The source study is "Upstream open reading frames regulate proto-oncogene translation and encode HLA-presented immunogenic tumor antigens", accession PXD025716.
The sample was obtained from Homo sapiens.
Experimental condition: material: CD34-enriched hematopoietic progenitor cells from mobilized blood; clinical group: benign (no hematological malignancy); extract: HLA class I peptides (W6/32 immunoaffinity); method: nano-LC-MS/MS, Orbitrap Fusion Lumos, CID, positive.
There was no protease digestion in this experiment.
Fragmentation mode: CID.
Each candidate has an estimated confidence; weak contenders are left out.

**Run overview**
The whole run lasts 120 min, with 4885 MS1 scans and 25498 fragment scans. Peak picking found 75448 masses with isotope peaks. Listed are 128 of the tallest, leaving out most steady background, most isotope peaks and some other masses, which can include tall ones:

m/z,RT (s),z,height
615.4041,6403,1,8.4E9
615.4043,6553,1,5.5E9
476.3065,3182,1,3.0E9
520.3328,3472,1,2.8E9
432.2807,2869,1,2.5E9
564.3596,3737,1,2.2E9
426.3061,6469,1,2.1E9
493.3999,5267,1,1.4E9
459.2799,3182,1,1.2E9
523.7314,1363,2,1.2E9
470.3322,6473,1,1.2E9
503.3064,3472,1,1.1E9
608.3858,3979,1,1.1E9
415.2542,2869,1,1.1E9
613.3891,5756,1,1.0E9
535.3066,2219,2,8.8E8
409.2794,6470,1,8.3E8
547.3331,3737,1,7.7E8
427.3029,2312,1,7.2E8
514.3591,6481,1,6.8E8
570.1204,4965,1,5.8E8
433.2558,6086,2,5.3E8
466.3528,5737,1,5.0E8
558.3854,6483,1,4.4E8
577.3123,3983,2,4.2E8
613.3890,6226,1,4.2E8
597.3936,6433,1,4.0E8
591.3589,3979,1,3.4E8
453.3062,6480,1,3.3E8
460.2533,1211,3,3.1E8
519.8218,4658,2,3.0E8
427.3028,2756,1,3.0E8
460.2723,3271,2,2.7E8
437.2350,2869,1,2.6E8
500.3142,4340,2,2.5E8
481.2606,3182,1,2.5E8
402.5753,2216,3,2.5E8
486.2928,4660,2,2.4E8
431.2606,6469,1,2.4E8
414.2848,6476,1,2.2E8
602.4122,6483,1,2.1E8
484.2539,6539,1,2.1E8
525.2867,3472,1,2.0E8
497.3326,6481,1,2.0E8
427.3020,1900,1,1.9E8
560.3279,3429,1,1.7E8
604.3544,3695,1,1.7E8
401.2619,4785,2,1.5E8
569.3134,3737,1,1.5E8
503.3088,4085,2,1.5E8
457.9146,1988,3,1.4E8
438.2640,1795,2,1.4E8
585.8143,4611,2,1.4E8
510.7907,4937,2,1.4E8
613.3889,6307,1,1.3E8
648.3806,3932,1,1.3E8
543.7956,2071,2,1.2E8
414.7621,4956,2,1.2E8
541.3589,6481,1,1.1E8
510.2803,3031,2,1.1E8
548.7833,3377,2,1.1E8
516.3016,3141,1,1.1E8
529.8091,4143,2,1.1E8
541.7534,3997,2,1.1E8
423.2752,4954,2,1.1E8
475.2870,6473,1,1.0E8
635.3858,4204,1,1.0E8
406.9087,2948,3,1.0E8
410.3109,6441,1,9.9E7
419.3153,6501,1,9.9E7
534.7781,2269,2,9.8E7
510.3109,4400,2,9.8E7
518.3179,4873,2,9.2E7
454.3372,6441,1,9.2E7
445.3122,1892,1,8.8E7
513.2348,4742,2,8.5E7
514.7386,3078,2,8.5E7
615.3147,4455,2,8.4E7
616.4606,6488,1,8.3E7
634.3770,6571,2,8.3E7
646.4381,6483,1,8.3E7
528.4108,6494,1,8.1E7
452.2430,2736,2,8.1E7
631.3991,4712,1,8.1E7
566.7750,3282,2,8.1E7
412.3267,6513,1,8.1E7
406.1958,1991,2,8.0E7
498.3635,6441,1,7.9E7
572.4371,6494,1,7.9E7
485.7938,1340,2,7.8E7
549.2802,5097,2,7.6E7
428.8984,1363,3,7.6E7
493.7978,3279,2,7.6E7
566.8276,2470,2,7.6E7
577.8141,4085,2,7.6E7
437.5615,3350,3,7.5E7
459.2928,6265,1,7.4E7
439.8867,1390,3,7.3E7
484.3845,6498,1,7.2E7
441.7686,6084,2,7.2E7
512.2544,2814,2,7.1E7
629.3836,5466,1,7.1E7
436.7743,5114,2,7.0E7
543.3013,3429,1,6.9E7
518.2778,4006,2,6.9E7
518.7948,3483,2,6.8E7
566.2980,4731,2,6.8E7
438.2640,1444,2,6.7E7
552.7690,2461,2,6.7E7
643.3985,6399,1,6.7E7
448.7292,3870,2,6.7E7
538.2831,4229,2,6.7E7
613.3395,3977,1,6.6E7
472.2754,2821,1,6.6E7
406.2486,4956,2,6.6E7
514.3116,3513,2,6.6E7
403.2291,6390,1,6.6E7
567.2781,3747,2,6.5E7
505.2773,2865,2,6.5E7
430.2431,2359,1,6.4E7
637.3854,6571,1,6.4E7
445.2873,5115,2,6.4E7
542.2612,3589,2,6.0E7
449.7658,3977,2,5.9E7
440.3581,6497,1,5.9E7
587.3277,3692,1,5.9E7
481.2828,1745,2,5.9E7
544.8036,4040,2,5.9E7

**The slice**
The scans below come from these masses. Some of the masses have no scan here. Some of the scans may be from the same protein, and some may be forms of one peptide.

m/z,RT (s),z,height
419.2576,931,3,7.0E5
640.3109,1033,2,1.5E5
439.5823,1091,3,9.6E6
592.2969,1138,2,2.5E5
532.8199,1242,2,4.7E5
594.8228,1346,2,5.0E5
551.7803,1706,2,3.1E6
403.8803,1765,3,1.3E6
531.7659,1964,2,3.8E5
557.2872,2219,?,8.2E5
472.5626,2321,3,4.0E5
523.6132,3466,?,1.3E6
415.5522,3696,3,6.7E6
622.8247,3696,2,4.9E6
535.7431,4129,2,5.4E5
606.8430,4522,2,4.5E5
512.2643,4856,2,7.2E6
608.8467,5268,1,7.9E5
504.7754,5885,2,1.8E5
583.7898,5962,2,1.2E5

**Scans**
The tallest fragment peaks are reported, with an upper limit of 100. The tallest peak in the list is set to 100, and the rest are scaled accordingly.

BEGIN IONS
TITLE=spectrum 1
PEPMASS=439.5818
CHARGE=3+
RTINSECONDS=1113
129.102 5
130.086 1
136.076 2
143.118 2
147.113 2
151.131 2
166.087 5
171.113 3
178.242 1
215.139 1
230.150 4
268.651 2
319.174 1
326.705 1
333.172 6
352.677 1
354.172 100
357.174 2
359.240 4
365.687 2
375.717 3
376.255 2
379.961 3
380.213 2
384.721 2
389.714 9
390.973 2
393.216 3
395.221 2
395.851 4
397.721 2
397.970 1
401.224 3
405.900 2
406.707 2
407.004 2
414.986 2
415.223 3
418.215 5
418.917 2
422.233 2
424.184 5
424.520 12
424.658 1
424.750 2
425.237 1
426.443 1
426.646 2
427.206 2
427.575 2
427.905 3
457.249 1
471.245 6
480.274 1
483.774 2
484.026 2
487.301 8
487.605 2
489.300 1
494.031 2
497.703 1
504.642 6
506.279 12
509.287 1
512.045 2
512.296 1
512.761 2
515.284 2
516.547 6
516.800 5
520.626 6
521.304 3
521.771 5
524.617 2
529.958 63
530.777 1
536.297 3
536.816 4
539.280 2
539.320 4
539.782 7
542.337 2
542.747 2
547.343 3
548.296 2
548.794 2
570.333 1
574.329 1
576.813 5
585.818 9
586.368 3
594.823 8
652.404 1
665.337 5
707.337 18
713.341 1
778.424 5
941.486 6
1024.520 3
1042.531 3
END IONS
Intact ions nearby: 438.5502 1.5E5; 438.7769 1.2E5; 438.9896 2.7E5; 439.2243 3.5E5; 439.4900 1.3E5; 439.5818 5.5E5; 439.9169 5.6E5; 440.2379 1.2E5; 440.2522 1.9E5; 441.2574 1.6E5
Peak identities: {"b9++": 585.818, "b6++": 389.714, "b5++": 333.172, "b7": 941.486, "b7++": 471.245, "b6": 778.424, "y1-H2O": 129.102, "b8++": 521.771, "b5": 665.337, "b9-H2O++": 576.813, "y4": 539.320, "b8": 1042.531, "b8-H2O": 1024.520, "b4": 536.297, "y4-H2O": 521.304, "y1": 147.113, "b8-H2O++": 512.761, "y3": 376.255, "b4++": 268.651, "immonium Y": 136.076, "y5++": 326.705, "y5": 652.404, "y1-NH3": 130.086, "y8++": 512.296}
Best hit: HRLEELYTKK
Estimated confidence: very strong, 99%
Also possible: none found
From: 26S proteasome non-ATPase regulatory subunit 13 (PSMD13, Q9UNM6)

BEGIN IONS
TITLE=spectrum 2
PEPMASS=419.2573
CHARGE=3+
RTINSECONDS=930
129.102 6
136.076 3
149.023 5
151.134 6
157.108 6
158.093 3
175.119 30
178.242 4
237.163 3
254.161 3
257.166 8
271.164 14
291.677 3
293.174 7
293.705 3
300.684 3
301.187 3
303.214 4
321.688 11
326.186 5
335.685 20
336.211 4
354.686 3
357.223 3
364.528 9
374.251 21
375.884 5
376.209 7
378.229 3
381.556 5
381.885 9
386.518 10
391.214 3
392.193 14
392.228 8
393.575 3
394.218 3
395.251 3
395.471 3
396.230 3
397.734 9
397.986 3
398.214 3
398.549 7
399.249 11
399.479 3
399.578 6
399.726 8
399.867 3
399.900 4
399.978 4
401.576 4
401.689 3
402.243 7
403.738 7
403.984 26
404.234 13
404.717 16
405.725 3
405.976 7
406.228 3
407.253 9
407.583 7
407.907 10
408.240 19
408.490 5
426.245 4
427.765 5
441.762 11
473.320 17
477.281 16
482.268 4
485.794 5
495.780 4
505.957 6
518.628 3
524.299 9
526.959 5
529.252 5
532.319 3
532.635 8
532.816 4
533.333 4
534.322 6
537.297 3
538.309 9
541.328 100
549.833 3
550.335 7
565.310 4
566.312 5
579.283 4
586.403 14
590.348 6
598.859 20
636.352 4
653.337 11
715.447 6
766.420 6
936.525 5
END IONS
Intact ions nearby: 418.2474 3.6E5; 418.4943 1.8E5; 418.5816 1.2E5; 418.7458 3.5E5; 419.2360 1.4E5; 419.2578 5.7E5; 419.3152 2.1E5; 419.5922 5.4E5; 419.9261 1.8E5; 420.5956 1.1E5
Peak identities: {"y1": 175.119, "y3": 374.251, "b5++": 335.685, "y4": 473.320, "b8++": 477.281, "b4++": 271.164, "y5": 586.403, "b5-NH3": 653.337, "b7++": 441.762, "b4-NH3": 524.299, "b6++": 392.228, "y9++": 550.335, "b6-NH3": 766.420, "b2++": 157.108, "y6": 715.447, "b8-NH3": 936.525, "y2": 303.214, "b9-NH3++": 532.816, "b3-NH3": 395.251, "y5++": 293.705, "y1-NH3": 158.093, "y3-NH3": 357.223, "y4++": 237.163, "b9-H2O++": 532.319}
Best hit: RRVEELVAKR
Estimated confidence: very strong, 99%
Also possible: none found
From: Arginine and glutamate-rich protein 1 (ARGLU1, Q9NWB6)

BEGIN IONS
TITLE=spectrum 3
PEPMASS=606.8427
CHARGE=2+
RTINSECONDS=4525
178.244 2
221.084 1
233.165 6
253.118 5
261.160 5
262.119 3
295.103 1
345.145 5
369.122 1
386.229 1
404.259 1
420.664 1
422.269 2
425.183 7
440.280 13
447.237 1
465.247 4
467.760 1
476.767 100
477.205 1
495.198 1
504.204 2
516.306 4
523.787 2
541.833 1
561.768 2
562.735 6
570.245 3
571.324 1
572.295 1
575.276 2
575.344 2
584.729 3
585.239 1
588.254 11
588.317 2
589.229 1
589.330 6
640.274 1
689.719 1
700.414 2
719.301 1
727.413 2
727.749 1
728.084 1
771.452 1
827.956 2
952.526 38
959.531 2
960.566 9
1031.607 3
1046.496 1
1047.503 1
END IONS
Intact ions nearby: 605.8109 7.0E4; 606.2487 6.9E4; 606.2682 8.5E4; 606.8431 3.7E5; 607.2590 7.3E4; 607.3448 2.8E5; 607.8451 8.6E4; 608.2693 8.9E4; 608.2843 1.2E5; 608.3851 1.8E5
Peak identities: {"y8++": 476.767, "y8": 952.526, "b8": 960.566, "a2": 233.165, "b2": 261.160, "y2": 253.118, "b9++": 516.306, "b9": 1031.607, "int. PSFRLV": 700.414, "y8-H2O++": 467.760}
Best hit: FIPSFRLVAY
Estimated confidence: strong, 90%
Also possible: none found
From: Complement C3 (C3, P01024)

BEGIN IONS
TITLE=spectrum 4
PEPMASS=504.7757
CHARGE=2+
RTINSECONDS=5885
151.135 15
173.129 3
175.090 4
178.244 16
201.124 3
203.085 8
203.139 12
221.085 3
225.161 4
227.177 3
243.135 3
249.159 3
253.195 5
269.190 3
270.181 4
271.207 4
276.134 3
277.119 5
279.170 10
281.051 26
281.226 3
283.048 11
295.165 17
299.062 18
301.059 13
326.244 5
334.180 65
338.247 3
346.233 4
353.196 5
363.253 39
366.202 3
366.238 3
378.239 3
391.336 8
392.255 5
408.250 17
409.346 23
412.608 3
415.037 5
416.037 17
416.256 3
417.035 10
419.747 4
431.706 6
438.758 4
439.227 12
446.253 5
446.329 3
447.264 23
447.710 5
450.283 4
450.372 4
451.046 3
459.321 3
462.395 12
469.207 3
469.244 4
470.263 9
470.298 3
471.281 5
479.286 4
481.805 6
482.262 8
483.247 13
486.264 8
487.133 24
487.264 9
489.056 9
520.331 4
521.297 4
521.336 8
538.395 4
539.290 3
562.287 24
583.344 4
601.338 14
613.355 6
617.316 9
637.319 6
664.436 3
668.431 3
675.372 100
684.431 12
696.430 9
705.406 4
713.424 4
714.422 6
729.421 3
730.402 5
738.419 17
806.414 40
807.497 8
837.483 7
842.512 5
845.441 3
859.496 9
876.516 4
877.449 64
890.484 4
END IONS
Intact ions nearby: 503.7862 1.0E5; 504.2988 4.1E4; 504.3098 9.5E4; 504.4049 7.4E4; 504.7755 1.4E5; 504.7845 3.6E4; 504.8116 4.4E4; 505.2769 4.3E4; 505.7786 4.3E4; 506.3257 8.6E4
Peak identities: {"b6": 675.372, "b3": 334.180, "b8": 877.449, "b7": 806.414, "b5": 562.287, "y4": 447.264, "y2": 203.139, "a2": 249.159}
Best hit: YLGDLIMAL
Estimated confidence: very strong, 99%
Also possible: none found
From: Delta(14)-sterol reductase LBR (LBR, Q14739) (or a close relative)

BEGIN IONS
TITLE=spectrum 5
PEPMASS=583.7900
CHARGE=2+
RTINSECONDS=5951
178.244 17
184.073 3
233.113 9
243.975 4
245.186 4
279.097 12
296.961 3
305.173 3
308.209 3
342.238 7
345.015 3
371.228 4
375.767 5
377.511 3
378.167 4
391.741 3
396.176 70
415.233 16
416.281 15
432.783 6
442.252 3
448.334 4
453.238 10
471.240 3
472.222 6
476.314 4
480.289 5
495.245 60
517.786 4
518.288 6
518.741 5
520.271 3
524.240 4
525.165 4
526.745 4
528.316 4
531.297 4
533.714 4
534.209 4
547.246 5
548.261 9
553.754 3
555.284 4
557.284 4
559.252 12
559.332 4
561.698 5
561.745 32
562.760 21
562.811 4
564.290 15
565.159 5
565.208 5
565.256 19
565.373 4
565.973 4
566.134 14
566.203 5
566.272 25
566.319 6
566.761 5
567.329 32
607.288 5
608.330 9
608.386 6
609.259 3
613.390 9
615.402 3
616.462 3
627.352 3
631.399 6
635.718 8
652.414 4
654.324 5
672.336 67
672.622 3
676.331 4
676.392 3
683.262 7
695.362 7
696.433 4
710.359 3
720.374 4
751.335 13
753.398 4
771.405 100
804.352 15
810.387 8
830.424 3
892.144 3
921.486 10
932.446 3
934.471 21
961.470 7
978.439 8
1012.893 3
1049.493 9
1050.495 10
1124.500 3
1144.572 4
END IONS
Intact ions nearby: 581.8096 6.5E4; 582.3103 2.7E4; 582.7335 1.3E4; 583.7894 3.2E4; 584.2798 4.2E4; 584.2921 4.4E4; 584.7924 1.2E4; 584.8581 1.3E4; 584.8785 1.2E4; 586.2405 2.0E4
Peak identities: {"b7": 771.405, "y3": 396.176, "b6": 672.336, "y4": 495.245, "b8": 934.471, "b5": 559.252, "int. YD": 279.097, "b9 isotope": 1050.495, "y2": 233.113, "y5": 608.330, "b9": 1049.493, "y7": 810.387, "y6": 695.362, "b4": 472.222, "b6-H2O": 654.324, "y3-H2O": 378.167, "b7-H2O": 753.398}
Best hit: GLWDSLVYDV
Estimated confidence: very strong, 99%
Also possible: none found
From: Pachytene checkpoint protein 2 homolog (TRIP13, Q15645)

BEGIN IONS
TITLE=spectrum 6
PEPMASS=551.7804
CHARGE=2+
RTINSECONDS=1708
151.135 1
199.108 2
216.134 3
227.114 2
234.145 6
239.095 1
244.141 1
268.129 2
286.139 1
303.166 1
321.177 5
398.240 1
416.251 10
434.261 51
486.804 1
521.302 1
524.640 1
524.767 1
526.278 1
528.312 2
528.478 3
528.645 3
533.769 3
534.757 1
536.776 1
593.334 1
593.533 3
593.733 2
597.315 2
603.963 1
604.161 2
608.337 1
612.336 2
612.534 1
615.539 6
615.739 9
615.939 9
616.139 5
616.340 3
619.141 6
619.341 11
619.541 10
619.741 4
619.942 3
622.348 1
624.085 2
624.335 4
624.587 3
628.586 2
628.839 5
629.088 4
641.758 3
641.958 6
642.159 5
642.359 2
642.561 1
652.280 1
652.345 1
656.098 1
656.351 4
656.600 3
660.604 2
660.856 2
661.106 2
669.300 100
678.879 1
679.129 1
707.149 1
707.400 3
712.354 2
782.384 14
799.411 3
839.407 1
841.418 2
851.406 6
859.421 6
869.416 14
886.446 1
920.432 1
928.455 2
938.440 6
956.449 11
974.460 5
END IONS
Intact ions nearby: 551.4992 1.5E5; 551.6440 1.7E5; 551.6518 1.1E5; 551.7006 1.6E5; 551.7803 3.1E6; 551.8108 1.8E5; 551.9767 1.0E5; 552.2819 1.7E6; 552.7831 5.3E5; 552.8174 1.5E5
Peak identities: {"b5": 669.300, "y4": 434.261, "b7": 869.416, "b6": 782.384, "b8": 956.449, "y4-H2O": 416.251, "y7": 859.421, "y2": 234.145, "b7-H2O": 851.406, "b8-H2O": 938.440, "y3": 321.177, "y2-H2O": 216.134, "y6": 712.354, "b2-NH3": 227.114, "y7-H2O": 841.418, "a8": 928.455, "b2": 244.141, "y3-H2O": 303.166, "b5-NH3": 652.280}
Best hit: SRFYDLSSK
Estimated confidence: very strong, 99%
Also possible: none found
From: 26S proteasome non-ATPase regulatory subunit 13 (PSMD13, Q9UNM6)

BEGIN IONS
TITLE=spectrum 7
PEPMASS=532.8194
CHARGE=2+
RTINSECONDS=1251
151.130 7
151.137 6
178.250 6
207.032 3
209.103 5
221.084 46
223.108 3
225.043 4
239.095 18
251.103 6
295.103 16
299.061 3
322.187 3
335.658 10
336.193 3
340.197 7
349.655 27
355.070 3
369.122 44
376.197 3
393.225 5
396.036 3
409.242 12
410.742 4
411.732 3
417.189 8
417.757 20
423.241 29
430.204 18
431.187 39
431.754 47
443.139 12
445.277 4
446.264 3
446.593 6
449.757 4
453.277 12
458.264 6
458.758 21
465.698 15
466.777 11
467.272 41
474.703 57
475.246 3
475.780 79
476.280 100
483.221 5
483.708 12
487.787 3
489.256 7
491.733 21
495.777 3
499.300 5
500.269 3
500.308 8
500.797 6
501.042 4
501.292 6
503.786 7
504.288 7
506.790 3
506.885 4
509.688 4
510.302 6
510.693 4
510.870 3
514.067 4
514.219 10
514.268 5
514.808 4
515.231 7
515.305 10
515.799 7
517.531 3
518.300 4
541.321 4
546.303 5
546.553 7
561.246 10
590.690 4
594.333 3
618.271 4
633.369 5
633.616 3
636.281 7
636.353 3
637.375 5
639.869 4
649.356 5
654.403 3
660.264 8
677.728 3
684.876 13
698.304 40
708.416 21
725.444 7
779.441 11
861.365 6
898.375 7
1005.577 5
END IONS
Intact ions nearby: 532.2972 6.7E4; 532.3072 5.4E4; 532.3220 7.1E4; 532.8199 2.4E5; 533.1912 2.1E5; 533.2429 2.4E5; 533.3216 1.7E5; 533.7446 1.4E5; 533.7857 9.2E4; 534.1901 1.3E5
Peak identities: {"b7++": 431.754, "b8++": 467.272, "b7-NH3++": 423.241, "b8-NH3++": 458.758, "b6-NH3": 708.416, "b6": 725.444, "y3": 340.197, "b8-H2O++": 458.264, "y4-H2O": 393.225, "b5-NH3": 637.375, "b4": 541.321, "y3-H2O": 322.187, "b5": 654.403}
Best hit: RRVEIAHAL
Estimated confidence: very strong, 98%
Also possible: none found
From: Homeobox protein Hox-B4 (HOXB4, P17483)

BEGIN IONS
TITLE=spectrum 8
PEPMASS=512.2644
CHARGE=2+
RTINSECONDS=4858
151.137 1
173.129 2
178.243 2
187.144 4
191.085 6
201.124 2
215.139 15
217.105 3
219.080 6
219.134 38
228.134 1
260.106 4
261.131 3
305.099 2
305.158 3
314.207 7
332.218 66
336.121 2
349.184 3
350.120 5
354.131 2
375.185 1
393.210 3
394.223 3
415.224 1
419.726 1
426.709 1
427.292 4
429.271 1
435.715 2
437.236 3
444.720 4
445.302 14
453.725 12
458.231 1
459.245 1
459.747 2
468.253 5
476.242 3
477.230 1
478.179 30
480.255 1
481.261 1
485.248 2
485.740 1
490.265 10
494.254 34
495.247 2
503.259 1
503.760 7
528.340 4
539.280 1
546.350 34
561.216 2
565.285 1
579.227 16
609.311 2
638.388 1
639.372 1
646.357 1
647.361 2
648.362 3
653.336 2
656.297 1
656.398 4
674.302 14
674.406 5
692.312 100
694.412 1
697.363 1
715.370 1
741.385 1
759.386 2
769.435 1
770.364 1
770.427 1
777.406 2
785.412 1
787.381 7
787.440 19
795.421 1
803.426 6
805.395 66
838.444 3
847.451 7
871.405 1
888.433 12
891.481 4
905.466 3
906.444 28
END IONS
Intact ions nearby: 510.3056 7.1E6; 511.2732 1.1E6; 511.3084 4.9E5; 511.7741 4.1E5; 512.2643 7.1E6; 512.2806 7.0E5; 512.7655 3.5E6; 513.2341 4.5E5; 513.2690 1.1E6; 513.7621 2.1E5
Peak identities: {"b6": 692.312, "b7": 805.395, "y3": 332.218, "y2": 219.134, "y5": 546.350, "b4": 478.179, "b8": 906.444, "y7-H2O": 787.440, "b5": 579.227, "int. TL": 215.139, "b6-H2O": 674.302, "y4": 445.302, "b8-H2O": 888.433, "y3-H2O": 314.207, "b7-H2O": 787.381, "b2": 219.080, "a2": 191.085, "y6": 674.406, "b3": 350.120, "y5-H2O": 528.340, "int. MQ": 260.106, "int. TL-CO": 187.144, "y4-H2O": 427.292, "y6-H2O": 656.398, "y2-H2O": 201.124, "b5-H2O": 561.216, "precursor-H2O++": 503.259, "int. TLLT": 429.271}
Best hit: SMMQTLLTV
Estimated confidence: very strong, 99%
Also possible: none found
From: Melanoma-associated antigen D2 (MAGED2, Q9UNF1)

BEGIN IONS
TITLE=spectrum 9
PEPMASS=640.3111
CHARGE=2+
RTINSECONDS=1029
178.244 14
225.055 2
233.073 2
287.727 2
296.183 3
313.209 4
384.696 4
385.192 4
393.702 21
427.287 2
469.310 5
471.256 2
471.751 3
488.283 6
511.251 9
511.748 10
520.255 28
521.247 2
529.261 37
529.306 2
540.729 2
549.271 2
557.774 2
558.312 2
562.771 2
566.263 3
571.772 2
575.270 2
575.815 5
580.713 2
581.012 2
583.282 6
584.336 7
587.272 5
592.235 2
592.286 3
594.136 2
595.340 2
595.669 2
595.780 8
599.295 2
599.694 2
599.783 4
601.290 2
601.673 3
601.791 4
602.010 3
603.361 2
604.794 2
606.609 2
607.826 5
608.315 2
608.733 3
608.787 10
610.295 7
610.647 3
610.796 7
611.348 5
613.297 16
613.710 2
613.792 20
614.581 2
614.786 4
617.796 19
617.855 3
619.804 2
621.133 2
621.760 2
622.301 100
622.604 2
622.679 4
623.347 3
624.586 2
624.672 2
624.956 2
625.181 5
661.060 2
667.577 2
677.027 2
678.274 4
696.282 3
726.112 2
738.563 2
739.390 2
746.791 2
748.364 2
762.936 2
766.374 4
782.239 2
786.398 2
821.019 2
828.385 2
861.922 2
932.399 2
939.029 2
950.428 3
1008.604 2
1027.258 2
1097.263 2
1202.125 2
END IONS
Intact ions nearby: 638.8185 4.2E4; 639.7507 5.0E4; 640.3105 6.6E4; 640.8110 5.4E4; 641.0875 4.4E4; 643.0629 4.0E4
Peak identities: -
Best hit: unassigned

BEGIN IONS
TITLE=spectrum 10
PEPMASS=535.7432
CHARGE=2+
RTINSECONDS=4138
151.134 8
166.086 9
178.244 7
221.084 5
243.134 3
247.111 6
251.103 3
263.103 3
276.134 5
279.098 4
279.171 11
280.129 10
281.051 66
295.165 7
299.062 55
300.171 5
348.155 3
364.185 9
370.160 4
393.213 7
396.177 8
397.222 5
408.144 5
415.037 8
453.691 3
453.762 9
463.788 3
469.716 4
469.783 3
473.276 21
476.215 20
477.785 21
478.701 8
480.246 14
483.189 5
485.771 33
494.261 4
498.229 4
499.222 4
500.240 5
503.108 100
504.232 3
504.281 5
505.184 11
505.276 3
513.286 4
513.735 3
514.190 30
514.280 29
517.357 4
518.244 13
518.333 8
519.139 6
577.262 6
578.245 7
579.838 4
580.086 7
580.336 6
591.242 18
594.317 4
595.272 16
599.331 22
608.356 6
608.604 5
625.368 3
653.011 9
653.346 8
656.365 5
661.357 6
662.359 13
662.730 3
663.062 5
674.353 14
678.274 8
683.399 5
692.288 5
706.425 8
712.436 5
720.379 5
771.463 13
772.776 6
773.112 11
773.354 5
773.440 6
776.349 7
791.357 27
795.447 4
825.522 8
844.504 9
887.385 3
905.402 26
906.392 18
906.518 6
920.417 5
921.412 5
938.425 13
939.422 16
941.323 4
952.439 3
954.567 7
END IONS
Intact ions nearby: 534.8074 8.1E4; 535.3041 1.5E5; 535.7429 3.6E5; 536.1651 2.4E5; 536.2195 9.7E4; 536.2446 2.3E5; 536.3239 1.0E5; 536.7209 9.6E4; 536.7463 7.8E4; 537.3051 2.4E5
Peak identities: {"b7": 791.357, "b8": 905.402, "b4": 476.215, "b5": 591.242, "y5": 595.272, "y4": 480.246, "y2": 280.129, "y1": 166.086, "b6": 678.274, "y5-NH3": 578.245, "y3": 393.213, "y5-H2O": 577.262, "b7-H2O": 773.354, "y2-NH3": 263.103, "b3": 348.155, "b8-H2O": 887.385}
Best hit: AEFQDSLNF
Estimated confidence: very strong, 99%
Also possible: none found
From: Protein FAM53C (FAM53C, Q9NYF3)

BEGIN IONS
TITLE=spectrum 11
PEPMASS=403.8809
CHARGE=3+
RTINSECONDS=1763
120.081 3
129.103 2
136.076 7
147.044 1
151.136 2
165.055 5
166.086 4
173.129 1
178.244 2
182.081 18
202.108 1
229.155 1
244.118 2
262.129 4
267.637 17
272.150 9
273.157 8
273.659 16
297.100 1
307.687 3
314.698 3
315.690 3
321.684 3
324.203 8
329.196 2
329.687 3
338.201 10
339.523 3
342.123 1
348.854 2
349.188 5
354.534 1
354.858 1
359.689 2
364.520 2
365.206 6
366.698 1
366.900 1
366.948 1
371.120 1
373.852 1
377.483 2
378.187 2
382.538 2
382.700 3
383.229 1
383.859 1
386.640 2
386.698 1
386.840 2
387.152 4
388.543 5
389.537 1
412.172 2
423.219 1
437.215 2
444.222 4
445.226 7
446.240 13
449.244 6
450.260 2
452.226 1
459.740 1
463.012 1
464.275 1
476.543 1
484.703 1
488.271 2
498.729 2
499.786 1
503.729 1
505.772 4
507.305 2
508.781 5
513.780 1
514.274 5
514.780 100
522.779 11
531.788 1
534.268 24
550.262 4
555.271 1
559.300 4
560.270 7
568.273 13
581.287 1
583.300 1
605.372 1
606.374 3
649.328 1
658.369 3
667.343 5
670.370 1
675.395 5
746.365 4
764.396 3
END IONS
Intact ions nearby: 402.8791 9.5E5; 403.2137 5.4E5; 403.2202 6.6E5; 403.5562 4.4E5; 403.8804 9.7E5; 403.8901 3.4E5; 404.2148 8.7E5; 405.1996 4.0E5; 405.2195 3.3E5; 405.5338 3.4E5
Peak identities: {"b9++": 514.780, "y1": 182.081, "y4": 568.273, "b4": 446.240, "b5++": 272.150, "immonium Y": 136.076, "b3": 349.188, "y5": 667.343, "y4-H2O": 550.262, "b9-H2O++": 505.772, "y6": 764.396, "y6++": 382.700, "b6++": 321.684, "b8++": 450.260, "y3": 412.172, "y5-H2O": 649.328, "y8++": 459.740}
Best hit: KYGPPVRTEY
Estimated confidence: very strong, 99%
Also possible: none found
From: Serine/arginine-rich splicing factor 6 (SRSF6, Q13247)

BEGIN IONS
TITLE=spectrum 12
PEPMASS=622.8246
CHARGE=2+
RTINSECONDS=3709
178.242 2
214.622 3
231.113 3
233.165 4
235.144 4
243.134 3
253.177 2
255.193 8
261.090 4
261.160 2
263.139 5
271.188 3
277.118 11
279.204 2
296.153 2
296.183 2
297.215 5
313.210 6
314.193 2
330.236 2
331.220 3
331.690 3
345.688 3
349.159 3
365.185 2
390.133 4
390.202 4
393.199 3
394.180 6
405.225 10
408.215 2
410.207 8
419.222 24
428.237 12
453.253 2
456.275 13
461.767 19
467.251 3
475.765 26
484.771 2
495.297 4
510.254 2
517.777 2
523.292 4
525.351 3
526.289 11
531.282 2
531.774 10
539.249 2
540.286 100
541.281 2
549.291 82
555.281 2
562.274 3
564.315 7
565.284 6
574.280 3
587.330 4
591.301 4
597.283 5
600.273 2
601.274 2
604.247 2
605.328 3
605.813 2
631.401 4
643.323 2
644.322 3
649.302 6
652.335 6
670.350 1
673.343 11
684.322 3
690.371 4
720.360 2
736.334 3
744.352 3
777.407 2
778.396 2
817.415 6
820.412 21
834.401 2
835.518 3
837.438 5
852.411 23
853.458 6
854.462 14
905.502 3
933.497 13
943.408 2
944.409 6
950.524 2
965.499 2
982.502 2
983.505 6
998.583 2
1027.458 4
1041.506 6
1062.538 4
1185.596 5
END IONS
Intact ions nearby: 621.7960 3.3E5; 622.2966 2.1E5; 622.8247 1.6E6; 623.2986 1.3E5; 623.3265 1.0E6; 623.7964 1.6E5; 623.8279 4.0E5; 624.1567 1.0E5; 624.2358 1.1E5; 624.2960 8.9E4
Peak identities: {"b8++": 540.286, "b7++": 475.765, "b6++": 419.222, "b6-NH3": 820.412, "b7-NH3": 933.497, "b3": 428.237, "b5-NH3": 673.343, "y2-H2O": 277.118, "b8-NH3++": 531.774, "int. YVF": 410.207, "y6": 817.415, "b2": 313.210, "b6": 837.438, "b5": 690.371, "int. YVFI": 523.292, "b8-NH3": 1062.538, "y3-H2O": 390.202, "int. FI-CO": 233.165, "b4": 591.301, "int. IE": 243.134, "b7-NH3++": 467.251, "b5++": 345.688, "b7": 950.524, "y4": 555.281, "b8-H2O++": 531.282, "int. FI": 261.160, "b4++": 296.153, "b2-NH3": 296.183, "y3": 408.215}
Best hit: RRDYVFIEF
Estimated confidence: very strong, 99%
Also possible: none found
From: Prostaglandin E synthase 3 (PTGES3, Q15185)
Likely interfering peptide: VYMPASSYQSL [z=2] - b2 263.139, b3 394.180, y4 510.254, b5 562.274, b6 649.302, y6 684.322, b7 736.334, y8 852.411, b9 1027.458

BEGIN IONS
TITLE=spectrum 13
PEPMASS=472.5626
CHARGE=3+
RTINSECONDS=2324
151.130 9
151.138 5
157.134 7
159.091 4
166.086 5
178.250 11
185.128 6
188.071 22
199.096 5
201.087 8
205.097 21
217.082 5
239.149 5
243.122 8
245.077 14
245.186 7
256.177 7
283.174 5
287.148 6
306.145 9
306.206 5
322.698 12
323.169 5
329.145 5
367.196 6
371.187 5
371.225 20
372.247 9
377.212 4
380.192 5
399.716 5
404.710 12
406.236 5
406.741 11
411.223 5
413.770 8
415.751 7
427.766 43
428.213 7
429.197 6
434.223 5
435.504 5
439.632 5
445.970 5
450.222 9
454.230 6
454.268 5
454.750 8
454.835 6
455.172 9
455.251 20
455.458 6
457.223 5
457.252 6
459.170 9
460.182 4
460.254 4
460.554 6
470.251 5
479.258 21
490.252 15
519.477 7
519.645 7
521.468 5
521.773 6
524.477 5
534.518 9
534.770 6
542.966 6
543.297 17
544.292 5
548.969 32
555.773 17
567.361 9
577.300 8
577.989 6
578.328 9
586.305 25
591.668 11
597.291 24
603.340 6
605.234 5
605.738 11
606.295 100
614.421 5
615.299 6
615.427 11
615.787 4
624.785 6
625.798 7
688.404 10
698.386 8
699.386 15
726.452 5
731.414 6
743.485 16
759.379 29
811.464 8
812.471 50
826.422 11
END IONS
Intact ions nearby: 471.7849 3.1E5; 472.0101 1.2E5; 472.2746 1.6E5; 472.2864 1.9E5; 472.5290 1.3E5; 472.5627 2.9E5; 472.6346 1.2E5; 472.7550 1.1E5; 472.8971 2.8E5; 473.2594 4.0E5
Peak identities: {"b10++": 606.295, "y9++": 586.305, "b10-H2O++": 597.291, "y7++": 479.258, "y1": 205.097, "b9++": 555.773, "b8++": 490.252, "b2": 245.077, "b4": 459.170, "y2": 306.145, "y9-H2O++": 577.300, "y10+++": 434.223, "y7-H2O++": 470.251, "a2": 217.082, "immonium W": 159.091}
Best hit: DEVDKRVHMTW
Estimated confidence: very strong, 99%
Also possible: none found
From: 26S proteasome non-ATPase regulatory subunit 13 (PSMD13, Q9UNM6)

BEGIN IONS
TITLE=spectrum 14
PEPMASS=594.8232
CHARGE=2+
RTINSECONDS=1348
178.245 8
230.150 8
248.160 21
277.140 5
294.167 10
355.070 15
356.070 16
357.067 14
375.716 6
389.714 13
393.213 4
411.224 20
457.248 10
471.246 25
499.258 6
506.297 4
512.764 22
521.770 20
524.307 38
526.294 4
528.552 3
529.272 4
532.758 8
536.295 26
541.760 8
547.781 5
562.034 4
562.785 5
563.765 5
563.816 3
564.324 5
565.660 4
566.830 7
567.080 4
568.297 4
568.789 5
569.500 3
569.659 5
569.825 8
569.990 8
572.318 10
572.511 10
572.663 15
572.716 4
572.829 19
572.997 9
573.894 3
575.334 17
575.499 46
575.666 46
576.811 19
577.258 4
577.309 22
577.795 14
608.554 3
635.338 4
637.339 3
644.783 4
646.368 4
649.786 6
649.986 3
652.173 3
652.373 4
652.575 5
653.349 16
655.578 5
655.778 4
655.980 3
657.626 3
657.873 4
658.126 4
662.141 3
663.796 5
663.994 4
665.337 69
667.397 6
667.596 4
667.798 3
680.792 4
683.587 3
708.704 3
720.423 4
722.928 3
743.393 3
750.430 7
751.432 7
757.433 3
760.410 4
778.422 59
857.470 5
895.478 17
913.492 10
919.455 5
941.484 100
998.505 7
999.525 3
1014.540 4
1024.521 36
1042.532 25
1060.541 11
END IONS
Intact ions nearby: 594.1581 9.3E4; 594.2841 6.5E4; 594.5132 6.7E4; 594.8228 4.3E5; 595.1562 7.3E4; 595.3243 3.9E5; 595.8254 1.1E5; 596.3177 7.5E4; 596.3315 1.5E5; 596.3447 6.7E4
Against scan 1, the neutral mass is about 128.09 Da lighter. Shared peaks include that scan's b4, b5, b6, b6++, b7, b7++, b8 and b8++. Moved by the same mass: scan 1's y3 to 248.160 (y2 here), y4 to 411.224 (y3 here), y5 to 524.307 (y4 here).
Peak identities: {"b7": 941.484, "b5": 665.337, "b6": 778.422, "y4": 524.307, "b8-H2O": 1024.521, "b4": 536.295, "b7++": 471.246, "b8": 1042.532, "b8-H2O++": 512.764, "y2": 248.160, "b8++": 521.770, "y3": 411.224, "y7": 895.478, "y5": 653.349, "b6++": 389.714, "b2": 294.167, "a7": 913.492, "y2-H2O": 230.150, "a6": 750.430, "b2-NH3": 277.140, "y4-H2O": 506.297, "y3-H2O": 393.213, "b6-H2O": 760.410, "y5-H2O": 635.338, "a8": 1014.540, "y8++": 526.294, "a5": 637.339}
Best hit: HRLEELYTK
Estimated confidence: very strong, 99%
Also possible: none found
From: 26S proteasome non-ATPase regulatory subunit 13 (PSMD13, Q9UNM6)

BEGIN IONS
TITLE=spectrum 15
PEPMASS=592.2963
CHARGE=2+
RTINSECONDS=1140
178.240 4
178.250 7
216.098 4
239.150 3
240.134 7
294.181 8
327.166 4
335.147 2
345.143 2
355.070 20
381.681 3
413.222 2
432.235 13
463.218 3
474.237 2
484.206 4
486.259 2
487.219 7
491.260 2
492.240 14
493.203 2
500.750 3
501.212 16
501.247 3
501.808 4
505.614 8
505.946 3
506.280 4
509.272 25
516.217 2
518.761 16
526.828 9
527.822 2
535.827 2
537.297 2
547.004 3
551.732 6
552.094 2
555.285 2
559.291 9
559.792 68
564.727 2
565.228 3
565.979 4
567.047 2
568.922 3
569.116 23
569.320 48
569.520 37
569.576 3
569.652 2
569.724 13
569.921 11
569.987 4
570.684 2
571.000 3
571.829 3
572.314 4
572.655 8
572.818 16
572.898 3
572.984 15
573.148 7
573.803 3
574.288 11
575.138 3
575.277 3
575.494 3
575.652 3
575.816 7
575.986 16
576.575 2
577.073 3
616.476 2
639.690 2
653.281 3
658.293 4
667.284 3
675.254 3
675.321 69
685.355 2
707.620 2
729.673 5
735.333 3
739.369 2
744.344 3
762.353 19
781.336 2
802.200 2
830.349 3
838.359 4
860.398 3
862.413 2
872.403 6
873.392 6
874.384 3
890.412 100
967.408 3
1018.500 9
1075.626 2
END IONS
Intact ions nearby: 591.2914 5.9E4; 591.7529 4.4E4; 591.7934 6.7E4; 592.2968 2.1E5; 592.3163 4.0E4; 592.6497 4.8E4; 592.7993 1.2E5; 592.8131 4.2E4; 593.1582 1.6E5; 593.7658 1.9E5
Peak identities: {"b7": 890.412, "b5": 675.321, "y4": 509.272, "b6": 762.353, "b3": 432.235, "b8": 1018.500, "y2": 294.181, "b7-NH3": 873.392, "b7-H2O": 872.403, "b5-NH3": 658.293, "b6-H2O": 744.344, "y6-NH3": 735.333, "b6++": 381.681, "b8-NH3++": 501.247, "b8-H2O++": 500.750, "y4-H2O": 491.260, "y7-H2O": 862.413}
Best hit: RFQQDSQKF
Estimated confidence: very strong, 99%
Also possible: none found
From: Arf-GAP with coiled-coil, ANK repeat and PH domain-containing protein 2 (ACAP2, Q15057)

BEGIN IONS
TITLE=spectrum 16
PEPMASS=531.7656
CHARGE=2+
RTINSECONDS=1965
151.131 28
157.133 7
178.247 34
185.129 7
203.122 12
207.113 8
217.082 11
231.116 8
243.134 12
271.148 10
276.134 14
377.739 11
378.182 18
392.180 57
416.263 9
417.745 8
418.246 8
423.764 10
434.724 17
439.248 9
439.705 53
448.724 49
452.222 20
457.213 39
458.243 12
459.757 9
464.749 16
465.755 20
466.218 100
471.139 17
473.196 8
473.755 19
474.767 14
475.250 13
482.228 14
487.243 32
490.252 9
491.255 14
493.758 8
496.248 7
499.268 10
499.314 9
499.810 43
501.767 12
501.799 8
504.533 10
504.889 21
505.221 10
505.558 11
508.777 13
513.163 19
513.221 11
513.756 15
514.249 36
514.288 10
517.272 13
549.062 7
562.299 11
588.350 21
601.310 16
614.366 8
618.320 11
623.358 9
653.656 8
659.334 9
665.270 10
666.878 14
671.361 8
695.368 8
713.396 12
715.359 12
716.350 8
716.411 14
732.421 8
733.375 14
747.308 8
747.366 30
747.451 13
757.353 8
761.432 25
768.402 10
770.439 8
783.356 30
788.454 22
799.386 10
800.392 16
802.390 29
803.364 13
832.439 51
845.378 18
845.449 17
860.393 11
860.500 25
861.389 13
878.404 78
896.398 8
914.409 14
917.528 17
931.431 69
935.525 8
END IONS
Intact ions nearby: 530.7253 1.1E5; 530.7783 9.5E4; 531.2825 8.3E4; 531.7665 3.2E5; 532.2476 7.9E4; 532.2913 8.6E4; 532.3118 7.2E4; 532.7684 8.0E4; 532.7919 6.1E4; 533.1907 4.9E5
Peak identities: {"b8++": 466.218, "y7": 878.404, "b8": 931.431, "y7++": 439.705, "b8-H2O++": 457.213, "y8-H2O++": 487.243, "y6": 747.366, "b7": 802.390, "b5": 601.310, "b8-NH3": 914.409, "b6": 715.359, "y2-H2O": 243.134, "y7-H2O": 860.393, "y5": 618.320, "y8++": 496.248, "a2": 157.133, "b2": 185.129}
Best hit: ALMERNSEL
Estimated confidence: very strong, 99%
Also possible: none found
From: Myomegalin (PDE4DIP, Q5VU43)

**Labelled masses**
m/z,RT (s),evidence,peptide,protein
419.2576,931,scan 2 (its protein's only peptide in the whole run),RRVEELVAKR,ARGLU1 (rests on one peptide)
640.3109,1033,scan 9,not assigned,-
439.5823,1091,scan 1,HRLEELYTKK,PSMD13
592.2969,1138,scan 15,RFQQDSQKF,ACAP2
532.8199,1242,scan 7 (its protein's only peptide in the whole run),RRVEIAHAL,HOXB4 (rests on one peptide)
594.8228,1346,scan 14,HRLEELYTK,PSMD13
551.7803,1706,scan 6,SRFYDLSSK,PSMD13
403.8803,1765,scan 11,KYGPPVRTEY,SRSF6
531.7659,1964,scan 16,ALMERNSEL,PDE4DIP
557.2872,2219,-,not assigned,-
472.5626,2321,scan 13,DEVDKRVHMTW,PSMD13
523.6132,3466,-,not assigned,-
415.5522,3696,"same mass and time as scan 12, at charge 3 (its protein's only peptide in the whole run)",RRDYVFIEF,PTGES3 (rests on one peptide)
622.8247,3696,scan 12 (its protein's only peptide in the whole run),RRDYVFIEF,PTGES3 (rests on one peptide)
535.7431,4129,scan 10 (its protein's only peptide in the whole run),AEFQDSLNF,FAM53C (rests on one peptide)
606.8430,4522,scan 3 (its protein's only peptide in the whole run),FIPSFRLVAY,C3 (rests on one peptide)
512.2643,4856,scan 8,SMMQTLLTV,MAGED2
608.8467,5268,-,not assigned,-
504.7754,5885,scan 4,YLGDLIMAL,LBR (or a close relative)
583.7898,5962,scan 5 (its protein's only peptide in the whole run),GLWDSLVYDV,TRIP13 (rests on one peptide)

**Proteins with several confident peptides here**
- Scans 1, 6, 13 and 14: 4 peptides of 26S proteasome non-ATPase regulatory subunit 13 (PSMD13, Q9UNM6). These scans cover residues 23-32, 153-161 and 325-335 of its 376 residues.